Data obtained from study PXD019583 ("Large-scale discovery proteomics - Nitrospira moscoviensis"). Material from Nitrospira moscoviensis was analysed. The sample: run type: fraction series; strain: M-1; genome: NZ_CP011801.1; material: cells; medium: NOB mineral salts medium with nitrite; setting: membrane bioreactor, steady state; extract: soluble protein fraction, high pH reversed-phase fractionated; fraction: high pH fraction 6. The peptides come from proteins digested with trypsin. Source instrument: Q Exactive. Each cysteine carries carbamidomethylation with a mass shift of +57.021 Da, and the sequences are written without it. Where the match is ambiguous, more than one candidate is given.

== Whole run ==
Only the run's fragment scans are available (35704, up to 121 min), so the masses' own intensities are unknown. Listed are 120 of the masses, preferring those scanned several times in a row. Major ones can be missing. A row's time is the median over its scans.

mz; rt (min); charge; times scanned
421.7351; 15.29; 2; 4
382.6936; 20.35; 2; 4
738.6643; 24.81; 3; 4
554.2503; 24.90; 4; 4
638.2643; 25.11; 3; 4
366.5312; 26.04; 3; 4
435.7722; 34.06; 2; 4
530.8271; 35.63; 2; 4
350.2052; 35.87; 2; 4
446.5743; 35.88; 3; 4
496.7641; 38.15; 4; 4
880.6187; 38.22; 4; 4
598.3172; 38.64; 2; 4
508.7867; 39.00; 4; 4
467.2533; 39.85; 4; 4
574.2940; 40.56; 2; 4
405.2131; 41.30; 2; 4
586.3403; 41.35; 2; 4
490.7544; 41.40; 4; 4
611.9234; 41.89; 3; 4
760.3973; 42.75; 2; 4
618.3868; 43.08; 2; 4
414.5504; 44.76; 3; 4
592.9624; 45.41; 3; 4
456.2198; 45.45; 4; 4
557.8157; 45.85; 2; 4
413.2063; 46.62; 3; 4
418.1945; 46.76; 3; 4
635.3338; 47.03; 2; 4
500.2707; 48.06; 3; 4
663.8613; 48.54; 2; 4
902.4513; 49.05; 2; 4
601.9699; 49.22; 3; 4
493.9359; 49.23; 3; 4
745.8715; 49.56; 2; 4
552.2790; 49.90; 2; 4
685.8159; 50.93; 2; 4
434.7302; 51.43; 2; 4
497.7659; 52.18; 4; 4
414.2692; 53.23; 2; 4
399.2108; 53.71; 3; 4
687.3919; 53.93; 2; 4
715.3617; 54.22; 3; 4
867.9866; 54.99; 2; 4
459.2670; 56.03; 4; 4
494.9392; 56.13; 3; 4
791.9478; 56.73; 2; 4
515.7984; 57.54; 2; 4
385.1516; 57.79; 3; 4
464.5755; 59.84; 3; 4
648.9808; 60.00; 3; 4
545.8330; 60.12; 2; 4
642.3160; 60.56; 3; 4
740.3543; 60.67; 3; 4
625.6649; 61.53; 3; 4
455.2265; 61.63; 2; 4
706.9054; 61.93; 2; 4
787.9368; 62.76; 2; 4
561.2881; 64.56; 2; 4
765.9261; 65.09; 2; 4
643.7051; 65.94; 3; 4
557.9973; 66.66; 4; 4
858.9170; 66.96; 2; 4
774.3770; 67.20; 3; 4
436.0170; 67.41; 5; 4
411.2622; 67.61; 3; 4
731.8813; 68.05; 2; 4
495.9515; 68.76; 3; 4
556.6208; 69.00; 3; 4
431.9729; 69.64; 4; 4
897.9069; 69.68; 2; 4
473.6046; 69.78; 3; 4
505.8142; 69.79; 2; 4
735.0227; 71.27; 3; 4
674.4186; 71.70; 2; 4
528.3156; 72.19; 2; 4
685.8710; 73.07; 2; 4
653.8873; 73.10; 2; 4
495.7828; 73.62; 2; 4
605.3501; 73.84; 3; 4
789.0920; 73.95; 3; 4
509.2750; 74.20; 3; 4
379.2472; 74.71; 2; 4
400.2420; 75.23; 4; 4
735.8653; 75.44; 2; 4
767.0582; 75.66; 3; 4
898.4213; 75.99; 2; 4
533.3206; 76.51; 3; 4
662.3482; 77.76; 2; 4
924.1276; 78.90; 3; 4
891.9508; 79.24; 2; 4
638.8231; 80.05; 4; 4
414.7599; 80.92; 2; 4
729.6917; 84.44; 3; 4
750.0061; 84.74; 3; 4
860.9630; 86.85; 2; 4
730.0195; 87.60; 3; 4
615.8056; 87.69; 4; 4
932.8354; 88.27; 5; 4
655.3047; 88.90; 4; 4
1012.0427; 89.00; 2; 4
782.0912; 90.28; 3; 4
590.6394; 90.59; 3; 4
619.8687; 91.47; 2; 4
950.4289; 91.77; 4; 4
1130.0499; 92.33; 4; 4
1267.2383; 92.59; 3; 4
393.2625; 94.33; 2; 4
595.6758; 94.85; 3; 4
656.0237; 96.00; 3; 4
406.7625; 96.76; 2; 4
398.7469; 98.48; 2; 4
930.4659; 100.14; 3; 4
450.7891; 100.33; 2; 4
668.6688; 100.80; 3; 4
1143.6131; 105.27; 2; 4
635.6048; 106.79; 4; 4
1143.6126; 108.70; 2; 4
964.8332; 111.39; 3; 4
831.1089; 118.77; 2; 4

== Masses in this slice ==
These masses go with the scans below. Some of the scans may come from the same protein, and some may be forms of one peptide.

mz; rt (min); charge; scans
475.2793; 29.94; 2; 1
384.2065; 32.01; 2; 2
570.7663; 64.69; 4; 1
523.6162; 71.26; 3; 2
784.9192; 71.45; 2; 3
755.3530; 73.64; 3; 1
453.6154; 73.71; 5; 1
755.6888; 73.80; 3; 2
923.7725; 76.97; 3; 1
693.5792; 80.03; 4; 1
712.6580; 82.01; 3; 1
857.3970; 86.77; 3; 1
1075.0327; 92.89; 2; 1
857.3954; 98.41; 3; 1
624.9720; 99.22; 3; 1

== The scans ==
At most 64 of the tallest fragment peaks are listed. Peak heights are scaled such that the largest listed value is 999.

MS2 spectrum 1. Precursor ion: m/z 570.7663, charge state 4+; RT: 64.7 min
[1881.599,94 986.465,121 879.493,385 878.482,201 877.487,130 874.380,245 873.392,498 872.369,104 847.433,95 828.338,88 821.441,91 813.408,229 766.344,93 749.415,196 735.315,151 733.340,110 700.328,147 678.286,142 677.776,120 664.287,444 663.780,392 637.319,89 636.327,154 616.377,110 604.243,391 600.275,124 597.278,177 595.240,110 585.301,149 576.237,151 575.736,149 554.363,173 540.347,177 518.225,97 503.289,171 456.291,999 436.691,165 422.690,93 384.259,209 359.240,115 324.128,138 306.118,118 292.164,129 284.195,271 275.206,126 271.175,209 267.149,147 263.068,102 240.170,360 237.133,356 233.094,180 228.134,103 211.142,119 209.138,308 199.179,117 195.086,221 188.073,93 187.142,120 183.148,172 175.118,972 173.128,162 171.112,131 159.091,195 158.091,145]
Proposed sequence: HGEPWQHYDGFILDM(ox)YKK
Reliability: confident
Also possible: none found
From: Putative NiFe hydrogenase large subunit (NITMOv2_1640, A0A088NAA0)
Peak annotations:
159.091 W immonium
195.086 b2
275.206 y2
306.118 b3-H2O
324.128 b3
436.691 b7++
518.225 b8++
575.736 b9++
576.237 b9++ M+1
585.301 y4
595.240 b10-H2O++
604.243 b10++
636.327 y5-CH4SO
677.776 b11++
700.328 y5
735.315 b6
749.415 y6-CH4SO
813.408 y6
872.369 b7

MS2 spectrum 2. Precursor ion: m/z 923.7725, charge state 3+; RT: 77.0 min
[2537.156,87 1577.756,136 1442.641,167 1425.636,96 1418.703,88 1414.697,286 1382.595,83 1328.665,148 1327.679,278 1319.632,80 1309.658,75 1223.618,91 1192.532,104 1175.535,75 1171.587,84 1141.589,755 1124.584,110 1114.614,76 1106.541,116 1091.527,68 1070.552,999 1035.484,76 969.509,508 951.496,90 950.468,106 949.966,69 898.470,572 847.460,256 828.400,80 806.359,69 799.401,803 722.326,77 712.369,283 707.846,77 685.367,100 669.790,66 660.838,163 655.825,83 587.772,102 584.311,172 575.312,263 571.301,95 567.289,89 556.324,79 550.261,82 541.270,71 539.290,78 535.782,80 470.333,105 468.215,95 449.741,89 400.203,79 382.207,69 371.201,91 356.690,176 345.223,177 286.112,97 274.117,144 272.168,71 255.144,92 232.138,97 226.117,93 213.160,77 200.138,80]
Proposed sequence: AKGNNVTDFSGTYSWATAVSHTELGR
Reliability: confident
Also possible: none found
From: Putative NiFe hydrogenase large subunit (NITMOv2_1640, A0A088NAA0)
Peak annotations:
200.138 b2
232.138 y2
274.117 internal-SW
286.112 internal-GNN
345.223 y3
356.690 y6++
371.201 b4
400.203 y7++
449.741 y8++
468.215 b5-NH3
535.782 y10++
567.289 b6-NH3
571.301 y11++
575.312 y5
584.311 b6
587.772 b12-H2O++
655.825 y12-NH3++
669.790 b13-NH3++
685.367 b7
707.846 y13++
712.369 y6
799.401 y7
806.359 b15-NH3++
898.470 y8
951.496 y9-H2O
969.509 y9
1070.552 y10
1091.527 b11
1124.584 y11-NH3
1141.589 y11
1175.535 b12-NH3
1192.532 b12
1309.658 y12-H2O
1327.679 y12
1414.697 y13
1425.636 b14-NH3
1442.641 b14
1577.756 y14

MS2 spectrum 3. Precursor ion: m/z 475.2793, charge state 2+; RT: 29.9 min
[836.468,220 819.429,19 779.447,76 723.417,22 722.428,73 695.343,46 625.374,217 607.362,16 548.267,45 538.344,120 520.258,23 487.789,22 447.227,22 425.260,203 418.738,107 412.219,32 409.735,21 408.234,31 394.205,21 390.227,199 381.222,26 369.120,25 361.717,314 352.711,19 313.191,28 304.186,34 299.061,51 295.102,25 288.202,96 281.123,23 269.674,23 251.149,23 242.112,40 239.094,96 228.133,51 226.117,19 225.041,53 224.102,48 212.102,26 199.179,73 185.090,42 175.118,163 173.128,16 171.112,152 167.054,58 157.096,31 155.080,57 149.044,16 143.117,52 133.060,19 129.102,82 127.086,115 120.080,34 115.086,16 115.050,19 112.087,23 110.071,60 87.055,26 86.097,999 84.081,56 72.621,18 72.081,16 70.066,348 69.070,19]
Proposed sequence: LGGPSLHLR
Reliability: confident
Also possible: none found
From: Putative NiFe hydrogenase large subunit (NITMOv2_1640, A0A088NAA0)
Peak annotations:
70.066 P immonium
86.097 L/I immonium
87.055 internal-GG-CO
110.071 H immonium
112.087 R-NH3 immonium
115.050 internal-GG
127.086 internal-GP-CO
143.117 a2
155.080 internal-GP
157.096 internal-PS-CO
171.112 b2
175.118 y1
185.090 internal-PS
212.102 internal-GGP
224.102 internal-GPS-H2O
228.133 b3
242.112 internal-GPS
251.149 internal-LH
269.674 y4++
288.202 y2
304.186 y5-H2O++
313.191 y5++
352.711 y6-H2O++
361.717 y6++
381.222 y7-H2O++
390.227 y7++
394.205 b5-H2O
408.234 y3-NH3
409.735 y8-H2O++
412.219 b5
418.738 y8++
425.260 y3
538.344 y4
607.362 y5-H2O
625.374 y5
722.428 y6
779.447 y7
836.468 y8

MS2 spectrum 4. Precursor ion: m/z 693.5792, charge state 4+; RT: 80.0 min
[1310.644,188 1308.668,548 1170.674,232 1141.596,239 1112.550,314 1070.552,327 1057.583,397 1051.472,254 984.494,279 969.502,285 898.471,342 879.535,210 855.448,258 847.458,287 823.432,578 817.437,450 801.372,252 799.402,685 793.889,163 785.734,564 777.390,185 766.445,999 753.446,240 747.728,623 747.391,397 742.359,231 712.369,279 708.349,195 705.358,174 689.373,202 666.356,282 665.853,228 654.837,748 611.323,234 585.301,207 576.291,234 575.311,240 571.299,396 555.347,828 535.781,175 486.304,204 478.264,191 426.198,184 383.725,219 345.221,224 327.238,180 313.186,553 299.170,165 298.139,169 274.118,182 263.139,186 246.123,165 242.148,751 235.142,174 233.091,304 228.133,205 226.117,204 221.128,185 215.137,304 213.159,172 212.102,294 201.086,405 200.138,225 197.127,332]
Proposed sequence: AKGN(deam)NVTDFSGTYSWATAVSHTELGR isolated at M+1
Reliability: possible
Also possible: AKGNN(deam)VTDFSGTYSWATAVSHTELGR isolated at M+1 [unlikely]
From: Putative NiFe hydrogenase large subunit (NITMOv2_1640, A0A088NAA0)
Peak annotations under the best match:
200.138 b2
345.221 y3
535.781 y10++
571.299 y11++
575.311 y5
585.301 b6
712.369 y6
799.402 y7
801.372 b8
898.471 y8
969.502 y9
1070.552 y10
1141.596 y11
1310.644 y12-NH3

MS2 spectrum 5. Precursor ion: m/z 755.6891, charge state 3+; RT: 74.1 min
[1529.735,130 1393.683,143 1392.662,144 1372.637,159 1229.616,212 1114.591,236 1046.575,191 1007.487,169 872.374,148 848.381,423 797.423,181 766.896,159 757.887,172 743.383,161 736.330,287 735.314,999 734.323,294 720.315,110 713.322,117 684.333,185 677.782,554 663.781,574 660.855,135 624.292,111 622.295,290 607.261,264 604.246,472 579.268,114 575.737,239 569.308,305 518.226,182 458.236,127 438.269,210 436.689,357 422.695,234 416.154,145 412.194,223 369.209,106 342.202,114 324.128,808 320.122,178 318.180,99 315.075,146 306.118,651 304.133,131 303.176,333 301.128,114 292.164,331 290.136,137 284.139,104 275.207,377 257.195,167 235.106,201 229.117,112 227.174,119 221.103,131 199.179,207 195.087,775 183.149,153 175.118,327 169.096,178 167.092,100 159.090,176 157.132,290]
Proposed sequence: HGEPWQHYDGFILDMYKK isolated at M+1
Reliability: confident
Also possible: none found
From: Putative NiFe hydrogenase large subunit (NITMOv2_1640, A0A088NAA0)
Peak annotations:
159.090 W immonium
167.092 a2
195.087 b2
199.179 internal-IL-CO
227.174 internal-IL
229.117 internal-LD
257.195 y2-H2O
275.207 y2
284.139 internal-PW
292.164 internal-YK
301.128 internal-HY
304.133 b5++
306.118 b3-H2O
318.180 internal-GFI
320.122 internal-DGF
324.128 b3
342.202 internal-ILD
412.194 internal-PWQ
416.154 internal-HYD
436.689 b7++
438.269 y3
518.226 b8++
569.308 y4
575.737 b9++
579.268 a5
604.246 b10++
607.261 b5
677.782 b11++
684.333 y5
734.323 b12++
735.314 b6
797.423 y6
848.381 b14++
872.374 b7
1114.591 y9
1229.616 y10
1529.735 y12

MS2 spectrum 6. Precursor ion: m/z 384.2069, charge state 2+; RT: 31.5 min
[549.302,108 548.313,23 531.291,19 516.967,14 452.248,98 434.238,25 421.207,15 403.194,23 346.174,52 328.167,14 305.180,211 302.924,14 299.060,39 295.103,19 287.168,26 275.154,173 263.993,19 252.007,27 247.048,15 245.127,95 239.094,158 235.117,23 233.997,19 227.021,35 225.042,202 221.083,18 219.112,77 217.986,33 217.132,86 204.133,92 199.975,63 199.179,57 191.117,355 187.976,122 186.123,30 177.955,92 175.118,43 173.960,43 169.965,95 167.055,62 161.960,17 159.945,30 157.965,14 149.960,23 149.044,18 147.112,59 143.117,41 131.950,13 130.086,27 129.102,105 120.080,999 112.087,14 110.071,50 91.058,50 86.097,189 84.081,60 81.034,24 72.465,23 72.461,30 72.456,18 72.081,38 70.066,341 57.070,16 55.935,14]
Proposed sequence: FAPFTGK
Reliability: confident
Also possible: none found
From: Putative NiFe hydrogenase large subunit (NITMOv2_1640, A0A088NAA0)
Peak annotations:
70.066 P immonium
84.081 K-NH3 immonium
120.080 F immonium
129.102 y1-H2O
130.086 y1-NH3
147.112 y1
186.123 y2-H2O
191.117 a2
204.133 y2
217.132 internal-PF-CO
219.112 b2
245.127 internal-PF
275.154 y5++
287.168 y3-H2O
305.180 y3
328.167 internal-PFT-H2O
346.174 internal-PFT
403.194 internal-PFTG
434.238 y4-H2O
452.248 y4
531.291 y5-H2O
549.302 y5

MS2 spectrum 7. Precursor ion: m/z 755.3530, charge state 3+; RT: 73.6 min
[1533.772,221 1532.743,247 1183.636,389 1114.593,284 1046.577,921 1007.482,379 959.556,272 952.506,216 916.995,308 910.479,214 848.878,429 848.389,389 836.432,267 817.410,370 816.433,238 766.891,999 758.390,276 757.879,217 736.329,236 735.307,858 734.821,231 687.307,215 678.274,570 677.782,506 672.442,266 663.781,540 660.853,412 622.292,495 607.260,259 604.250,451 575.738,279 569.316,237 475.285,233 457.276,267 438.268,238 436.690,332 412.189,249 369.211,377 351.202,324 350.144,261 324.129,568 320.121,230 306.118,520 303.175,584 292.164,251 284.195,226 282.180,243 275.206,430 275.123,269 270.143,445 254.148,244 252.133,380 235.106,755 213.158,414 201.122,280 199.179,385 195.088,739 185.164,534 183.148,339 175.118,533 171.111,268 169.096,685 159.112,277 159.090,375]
Relative to scan 1, the neutral mass is about 16.00 Da lighter. Recurring here: that scan's b2, b3, b6, b7++, b9++, b10++, b11++ and y2. Moved by the same mass: that scan's y4 to 569.316.
Proposed sequence: HGEPWQHYDGFILDMYKK
Reliability: confident
Also possible: none found
From: Putative NiFe hydrogenase large subunit (NITMOv2_1640, A0A088NAA0)
Peak annotations:
159.090 W immonium
195.088 b2
275.206 y2
306.118 b3-H2O
320.121 internal-DGF
324.129 b3
436.690 b7++
438.268 y3
569.316 y4
575.738 b9++
604.250 b10++
607.260 b5
677.782 b11++
735.307 b6
848.389 b14++
1114.593 y9

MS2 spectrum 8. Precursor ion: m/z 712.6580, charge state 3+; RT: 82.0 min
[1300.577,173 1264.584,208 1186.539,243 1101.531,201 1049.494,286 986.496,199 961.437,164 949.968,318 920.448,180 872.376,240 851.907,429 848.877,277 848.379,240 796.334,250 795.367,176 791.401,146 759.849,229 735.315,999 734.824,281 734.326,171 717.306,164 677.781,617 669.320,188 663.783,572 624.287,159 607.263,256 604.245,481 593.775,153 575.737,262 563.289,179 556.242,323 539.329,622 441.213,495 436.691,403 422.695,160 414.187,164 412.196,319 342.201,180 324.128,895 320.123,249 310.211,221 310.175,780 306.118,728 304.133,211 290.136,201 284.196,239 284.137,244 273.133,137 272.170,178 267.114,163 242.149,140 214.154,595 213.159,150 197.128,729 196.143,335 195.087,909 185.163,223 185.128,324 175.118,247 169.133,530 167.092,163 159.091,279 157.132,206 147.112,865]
Relative to scan 7, the neutral mass is about 128.09 Da lighter. The peaks in common include scan 7's b3, b5, b6, b7++, b9++, b10++, b11++ and b14++. Shifted by that mass: that scan's y3 to 310.175 (y2 here), y9 to 986.496 (y8 here).
Proposed sequence: HGEPWQHYDGFILDMYK
Reliability: confident
Also possible: none found
From: Putative NiFe hydrogenase large subunit (NITMOv2_1640, A0A088NAA0)
Peak annotations:
147.112 y1
159.091 W immonium
167.092 a2
195.087 b2
284.137 internal-PW
304.133 b5++
306.118 b3-H2O
310.175 y2
320.123 internal-DGF
324.128 b3
342.201 internal-ILD
412.196 internal-PWQ
436.691 b7++
441.213 y3
556.242 y4
575.737 b9++
604.245 b10++
607.263 b5
624.287 y10-NH3++
669.320 y5
677.781 b11++
717.306 b6-H2O
734.326 b12++
734.824 b12++ M+1
735.315 b6
848.379 b14++
848.877 b14++ M+1
872.376 b7
986.496 y8
1101.531 y9
1264.584 y10

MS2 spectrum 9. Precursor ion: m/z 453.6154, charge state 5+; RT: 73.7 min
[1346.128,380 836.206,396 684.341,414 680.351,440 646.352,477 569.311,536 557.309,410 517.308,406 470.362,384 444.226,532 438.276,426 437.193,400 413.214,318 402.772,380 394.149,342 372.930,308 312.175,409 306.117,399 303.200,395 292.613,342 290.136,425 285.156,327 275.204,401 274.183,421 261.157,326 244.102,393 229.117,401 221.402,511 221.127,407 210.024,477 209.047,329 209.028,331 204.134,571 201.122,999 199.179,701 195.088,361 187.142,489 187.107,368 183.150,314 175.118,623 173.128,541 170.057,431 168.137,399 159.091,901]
Same neutral mass as scan 7, at another charge and at about the same time. Recurring here: that scan's b2, y2, y3 and y4.
Proposed sequence: HGEPWQHYDGFILDMYKK
Reliability: probable
Also possible: none found
From: Putative NiFe hydrogenase large subunit (NITMOv2_1640, A0A088NAA0)
Peak annotations:
159.091 W immonium
195.088 b2
275.204 y2
285.156 y4++
306.117 b3-H2O
438.276 y3
569.311 y4
684.341 y5

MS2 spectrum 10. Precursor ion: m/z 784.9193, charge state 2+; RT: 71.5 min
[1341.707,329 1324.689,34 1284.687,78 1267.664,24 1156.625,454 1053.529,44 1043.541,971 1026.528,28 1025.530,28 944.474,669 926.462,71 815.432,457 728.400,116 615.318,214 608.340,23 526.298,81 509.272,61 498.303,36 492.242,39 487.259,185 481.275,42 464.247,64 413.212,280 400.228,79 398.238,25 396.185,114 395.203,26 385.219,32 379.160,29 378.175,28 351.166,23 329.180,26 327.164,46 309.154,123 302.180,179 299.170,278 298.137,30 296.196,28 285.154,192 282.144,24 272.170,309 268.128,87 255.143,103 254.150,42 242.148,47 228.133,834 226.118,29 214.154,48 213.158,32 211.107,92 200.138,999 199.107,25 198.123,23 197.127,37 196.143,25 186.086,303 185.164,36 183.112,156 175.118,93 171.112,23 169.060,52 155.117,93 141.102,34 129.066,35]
Proposed sequence: NLGQIVESLQSQPR
Reliability: confident
Also possible: none found
From: Putative NiFe hydrogenase large subunit (NITMOv2_1640, A0A088NAA0)
Peak annotations:
171.112 internal-LG
175.118 y1
185.164 internal-IV-CO
186.086 internal-GQ
198.123 internal-QP-CO
200.138 a2
211.107 b2-NH3
213.158 internal-IV
214.154 internal-QI-CO
226.118 internal-QP
228.133 b2
242.148 internal-QI
255.143 y2-NH3
268.128 b3-NH3
272.170 y2
285.154 b3
299.170 internal-LGQ
329.180 internal-SLQ
385.219 a4
395.203 b4-H2O
396.185 b4-NH3
398.238 internal-GQIV
400.228 y3
413.212 b4
487.259 y4
498.303 a5
509.272 b5-NH3
526.298 b5
608.340 b6-NH3
615.318 y5
728.400 y6
815.432 y7
926.462 y8-H2O
944.474 y8
1025.530 y9-H2O
1026.528 y9-H2O M+1
1043.541 y9
1156.625 y10
1267.664 y11-NH3
1284.687 y11
1324.689 y12-NH3
1341.707 y12

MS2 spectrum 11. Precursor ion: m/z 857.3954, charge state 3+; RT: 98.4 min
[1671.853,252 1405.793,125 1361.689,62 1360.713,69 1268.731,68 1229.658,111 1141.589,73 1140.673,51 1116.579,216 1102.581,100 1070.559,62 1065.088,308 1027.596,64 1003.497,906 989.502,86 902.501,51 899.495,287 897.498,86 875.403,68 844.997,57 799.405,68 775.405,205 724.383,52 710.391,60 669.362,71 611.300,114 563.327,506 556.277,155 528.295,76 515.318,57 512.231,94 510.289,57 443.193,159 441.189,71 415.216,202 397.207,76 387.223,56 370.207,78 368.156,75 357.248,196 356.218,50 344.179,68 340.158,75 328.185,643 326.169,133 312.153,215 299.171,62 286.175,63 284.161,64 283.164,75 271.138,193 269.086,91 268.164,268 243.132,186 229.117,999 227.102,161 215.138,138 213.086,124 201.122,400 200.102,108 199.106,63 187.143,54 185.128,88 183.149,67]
Relative to scan 2, this peptide measures about 199.13 Da lighter. The peaks in common include that scan's y7, y10 and y11.
Proposed sequence: GNNVTDFSGTYSWATAVSHTELGR
Reliability: possible
Also possible: none found
From: Putative NiFe hydrogenase large subunit (NITMOv2_1640, A0A088NAA0), if the peptide is right
Peak annotations:
269.086 b3-NH3
368.156 b4-NH3
799.405 y7
1070.559 y10
1141.589 y11

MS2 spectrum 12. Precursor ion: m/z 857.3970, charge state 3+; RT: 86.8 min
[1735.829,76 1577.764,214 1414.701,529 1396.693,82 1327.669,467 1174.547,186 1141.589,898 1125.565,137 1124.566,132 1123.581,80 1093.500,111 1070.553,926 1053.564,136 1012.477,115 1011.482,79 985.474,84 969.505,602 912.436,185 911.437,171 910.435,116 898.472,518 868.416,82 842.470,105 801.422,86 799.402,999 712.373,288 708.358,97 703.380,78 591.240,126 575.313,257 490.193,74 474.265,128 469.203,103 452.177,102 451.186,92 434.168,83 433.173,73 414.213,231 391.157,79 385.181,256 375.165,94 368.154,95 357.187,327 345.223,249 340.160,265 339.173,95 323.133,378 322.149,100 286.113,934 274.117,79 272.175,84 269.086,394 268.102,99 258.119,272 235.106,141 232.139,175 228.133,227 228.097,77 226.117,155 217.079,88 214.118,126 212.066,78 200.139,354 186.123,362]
Against scan 2, the neutral mass is about 199.13 Da lighter. Shared peaks include scan 2's y7, y8, y9, y10, y11, y12, y13 and y14. Shifted by that mass: that scan's b6 to 385.181 (b4 here).
Proposed sequence: GNNVTDFSGTYSWATAVSHTELGR
Reliability: confident
Also possible: none found
From: Putative NiFe hydrogenase large subunit (NITMOv2_1640, A0A088NAA0)
Peak annotations:
186.123 internal-NV-CO
214.118 internal-NV
217.079 internal-TD
232.139 y2
235.106 internal-FS
258.119 a3
268.102 b3-H2O
269.086 b3-NH3
274.117 internal-SW
286.113 b3
345.223 y3
357.187 a4
368.154 b4-NH3
385.181 b4
469.203 b5-NH3
474.265 y4
575.313 y5
712.373 y6
799.402 y7
868.416 y16++
898.472 y8
969.505 y9
985.474 y18++
1070.553 y10
1093.500 y20++
1123.581 y11-H2O
1124.566 y11-NH3
1125.565 y11-NH3 M+1
1141.589 y11
1327.669 y12
1396.693 y13-H2O
1414.701 y13
1577.764 y14
1735.829 y16

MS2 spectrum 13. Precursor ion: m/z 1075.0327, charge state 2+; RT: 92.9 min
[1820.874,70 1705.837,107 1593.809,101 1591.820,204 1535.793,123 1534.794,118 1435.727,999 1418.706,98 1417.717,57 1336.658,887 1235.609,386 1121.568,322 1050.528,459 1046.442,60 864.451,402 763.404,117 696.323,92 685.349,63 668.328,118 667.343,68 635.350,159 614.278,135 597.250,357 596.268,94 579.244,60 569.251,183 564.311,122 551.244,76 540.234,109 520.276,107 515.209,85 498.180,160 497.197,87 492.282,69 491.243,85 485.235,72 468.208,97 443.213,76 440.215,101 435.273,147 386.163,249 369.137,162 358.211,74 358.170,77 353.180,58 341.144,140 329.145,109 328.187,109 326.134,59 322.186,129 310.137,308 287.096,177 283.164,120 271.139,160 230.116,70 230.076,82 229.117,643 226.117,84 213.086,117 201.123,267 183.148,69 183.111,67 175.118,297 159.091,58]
Proposed sequence: VEVDNGVVTNAWTQAELFR isolated at M+1
Reliability: confident
Also possible: none found
From: Putative NiFe hydrogenase large subunit (NITMOv2_1640, A0A088NAA0)
Peak annotations:
159.091 W immonium
175.118 y1
201.123 a2
229.117 b2
230.076 internal-DN
271.139 internal-NGV
287.096 internal-DNG
322.186 y2
328.187 b3
329.145 internal-VDN
386.163 internal-VDNG
435.273 y3
443.213 b4
540.234 b5-NH3
564.311 y4
596.268 b6-H2O
597.250 b6-NH3
614.278 b6
635.350 y5
696.323 b7-NH3
763.404 y6
864.451 y7
1050.528 y8
1121.568 y9
1235.609 y10
1336.658 y11
1417.717 y12-H2O
1418.706 y12-NH3
1435.727 y12
1534.794 y13
1535.793 y13 M+1
1591.820 y14
1705.837 y15
1820.874 y16

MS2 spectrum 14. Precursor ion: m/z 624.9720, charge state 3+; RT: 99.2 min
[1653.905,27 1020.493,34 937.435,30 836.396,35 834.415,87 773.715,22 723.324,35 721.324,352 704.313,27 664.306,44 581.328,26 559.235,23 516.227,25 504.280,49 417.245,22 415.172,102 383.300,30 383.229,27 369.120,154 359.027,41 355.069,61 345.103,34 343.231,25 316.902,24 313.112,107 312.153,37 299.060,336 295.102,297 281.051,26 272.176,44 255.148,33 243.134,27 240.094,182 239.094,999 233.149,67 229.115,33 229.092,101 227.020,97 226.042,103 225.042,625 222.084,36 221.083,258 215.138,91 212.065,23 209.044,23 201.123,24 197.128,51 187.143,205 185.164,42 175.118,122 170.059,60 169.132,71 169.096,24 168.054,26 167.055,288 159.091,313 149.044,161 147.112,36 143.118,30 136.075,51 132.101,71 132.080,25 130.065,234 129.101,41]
Proposed sequence: NNWLEPVWLGCSLER
Reliability: confident
Also possible: none found
From: Putative NiFe hydrogenase large subunit (NITMOv2_1640, A0A088NAA0)
Peak annotations:
159.091 W immonium
175.118 y1
212.065 b2-NH3
229.092 b2
415.172 b3
417.245 y3
504.280 y4
664.306 y5
704.313 y6-NH3
721.324 y6
834.415 y7
836.396 b7-NH3
1020.493 y8

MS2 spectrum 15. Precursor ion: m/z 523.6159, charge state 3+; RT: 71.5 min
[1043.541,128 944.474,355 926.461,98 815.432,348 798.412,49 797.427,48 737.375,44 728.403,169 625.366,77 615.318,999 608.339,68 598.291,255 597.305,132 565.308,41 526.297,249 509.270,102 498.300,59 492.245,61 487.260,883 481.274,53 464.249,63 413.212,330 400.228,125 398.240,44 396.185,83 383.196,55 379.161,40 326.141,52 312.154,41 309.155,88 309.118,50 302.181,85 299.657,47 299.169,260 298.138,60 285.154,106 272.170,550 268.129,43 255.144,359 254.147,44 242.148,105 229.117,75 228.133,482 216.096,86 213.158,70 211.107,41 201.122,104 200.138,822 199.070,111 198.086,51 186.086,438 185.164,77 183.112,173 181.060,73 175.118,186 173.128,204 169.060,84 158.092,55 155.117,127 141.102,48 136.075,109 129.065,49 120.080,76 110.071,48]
Same neutral mass as scan 10, at another charge and at about the same time. Recurring here: scan 10's y2, y3, y4, y5, y6, y7, y8 and y9.
Proposed sequence: NLGQIVESLQSQPR
Reliability: confident
Also possible: none found
From: Putative NiFe hydrogenase large subunit (NITMOv2_1640, A0A088NAA0)
Peak annotations:
158.092 y1-NH3
173.128 internal-SL-CO
175.118 y1
183.112 internal-SL-H2O
185.164 internal-IV-CO
186.086 internal-GQ
198.086 internal-QS-H2O
200.138 a2
201.122 internal-SL
211.107 b2-NH3
213.158 internal-IV
216.096 internal-QS
228.133 b2
229.117 internal-VE
242.148 internal-QI
255.144 y2-NH3
268.129 b3-NH3
272.170 y2
285.154 b3
299.169 internal-LGQ
396.185 b4-NH3
398.240 internal-GQIV
400.228 y3
413.212 b4
487.260 y4
498.300 a5
509.270 b5-NH3
526.297 b5
597.305 y5-H2O
598.291 y5-NH3
608.339 b6-NH3
615.318 y5
625.366 b6
728.403 y6
737.375 b7-NH3
797.427 y7-H2O
798.412 y7-NH3
815.432 y7
926.461 y8-H2O
944.474 y8
1043.541 y9

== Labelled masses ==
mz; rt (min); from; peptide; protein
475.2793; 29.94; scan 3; LGGPSLHLR; Putative NiFe hydrogenase large subunit (A0A088NAA0)
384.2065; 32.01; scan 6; FAPFTGK; Putative NiFe hydrogenase large subunit (A0A088NAA0)
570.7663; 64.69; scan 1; HGEPWQHYDGFILDM(ox)YKK; Putative NiFe hydrogenase large subunit (A0A088NAA0)
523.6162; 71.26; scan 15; NLGQIVESLQSQPR; Putative NiFe hydrogenase large subunit (A0A088NAA0)
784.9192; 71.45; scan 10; NLGQIVESLQSQPR; Putative NiFe hydrogenase large subunit (A0A088NAA0)
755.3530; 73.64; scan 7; HGEPWQHYDGFILDMYKK; Putative NiFe hydrogenase large subunit (A0A088NAA0)
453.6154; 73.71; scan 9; HGEPWQHYDGFILDMYKK; Putative NiFe hydrogenase large subunit (A0A088NAA0)
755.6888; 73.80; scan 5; HGEPWQHYDGFILDMYKK isolated at M+1; Putative NiFe hydrogenase large subunit (A0A088NAA0)
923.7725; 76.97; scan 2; AKGNNVTDFSGTYSWATAVSHTELGR; Putative NiFe hydrogenase large subunit (A0A088NAA0)
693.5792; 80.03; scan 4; AKGN(deam)NVTDFSGTYSWATAVSHTELGR isolated at M+1 (uncertain); Putative NiFe hydrogenase large subunit (A0A088NAA0)
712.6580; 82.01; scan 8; HGEPWQHYDGFILDMYK; Putative NiFe hydrogenase large subunit (A0A088NAA0)
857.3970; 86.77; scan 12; GNNVTDFSGTYSWATAVSHTELGR; Putative NiFe hydrogenase large subunit (A0A088NAA0)
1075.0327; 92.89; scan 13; VEVDNGVVTNAWTQAELFR isolated at M+1; Putative NiFe hydrogenase large subunit (A0A088NAA0)
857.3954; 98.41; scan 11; GNNVTDFSGTYSWATAVSHTELGR (uncertain); Putative NiFe hydrogenase large subunit (A0A088NAA0), if the peptide is right
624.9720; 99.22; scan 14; NNWLEPVWLGCSLER; Putative NiFe hydrogenase large subunit (A0A088NAA0)

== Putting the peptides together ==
- Scans 1, 2, 3, 4, 5, 6, 7, 8, 9, 10, 12, 13, 14 and 15: 9 peptides of Putative NiFe hydrogenase large subunit (NITMOv2_1640, A0A088NAA0). These scans cover residues 22-40, 94-107, 135-141, 196-210, 328-353 and 369-395 of its 531 residues. Scan 11 may belong here too.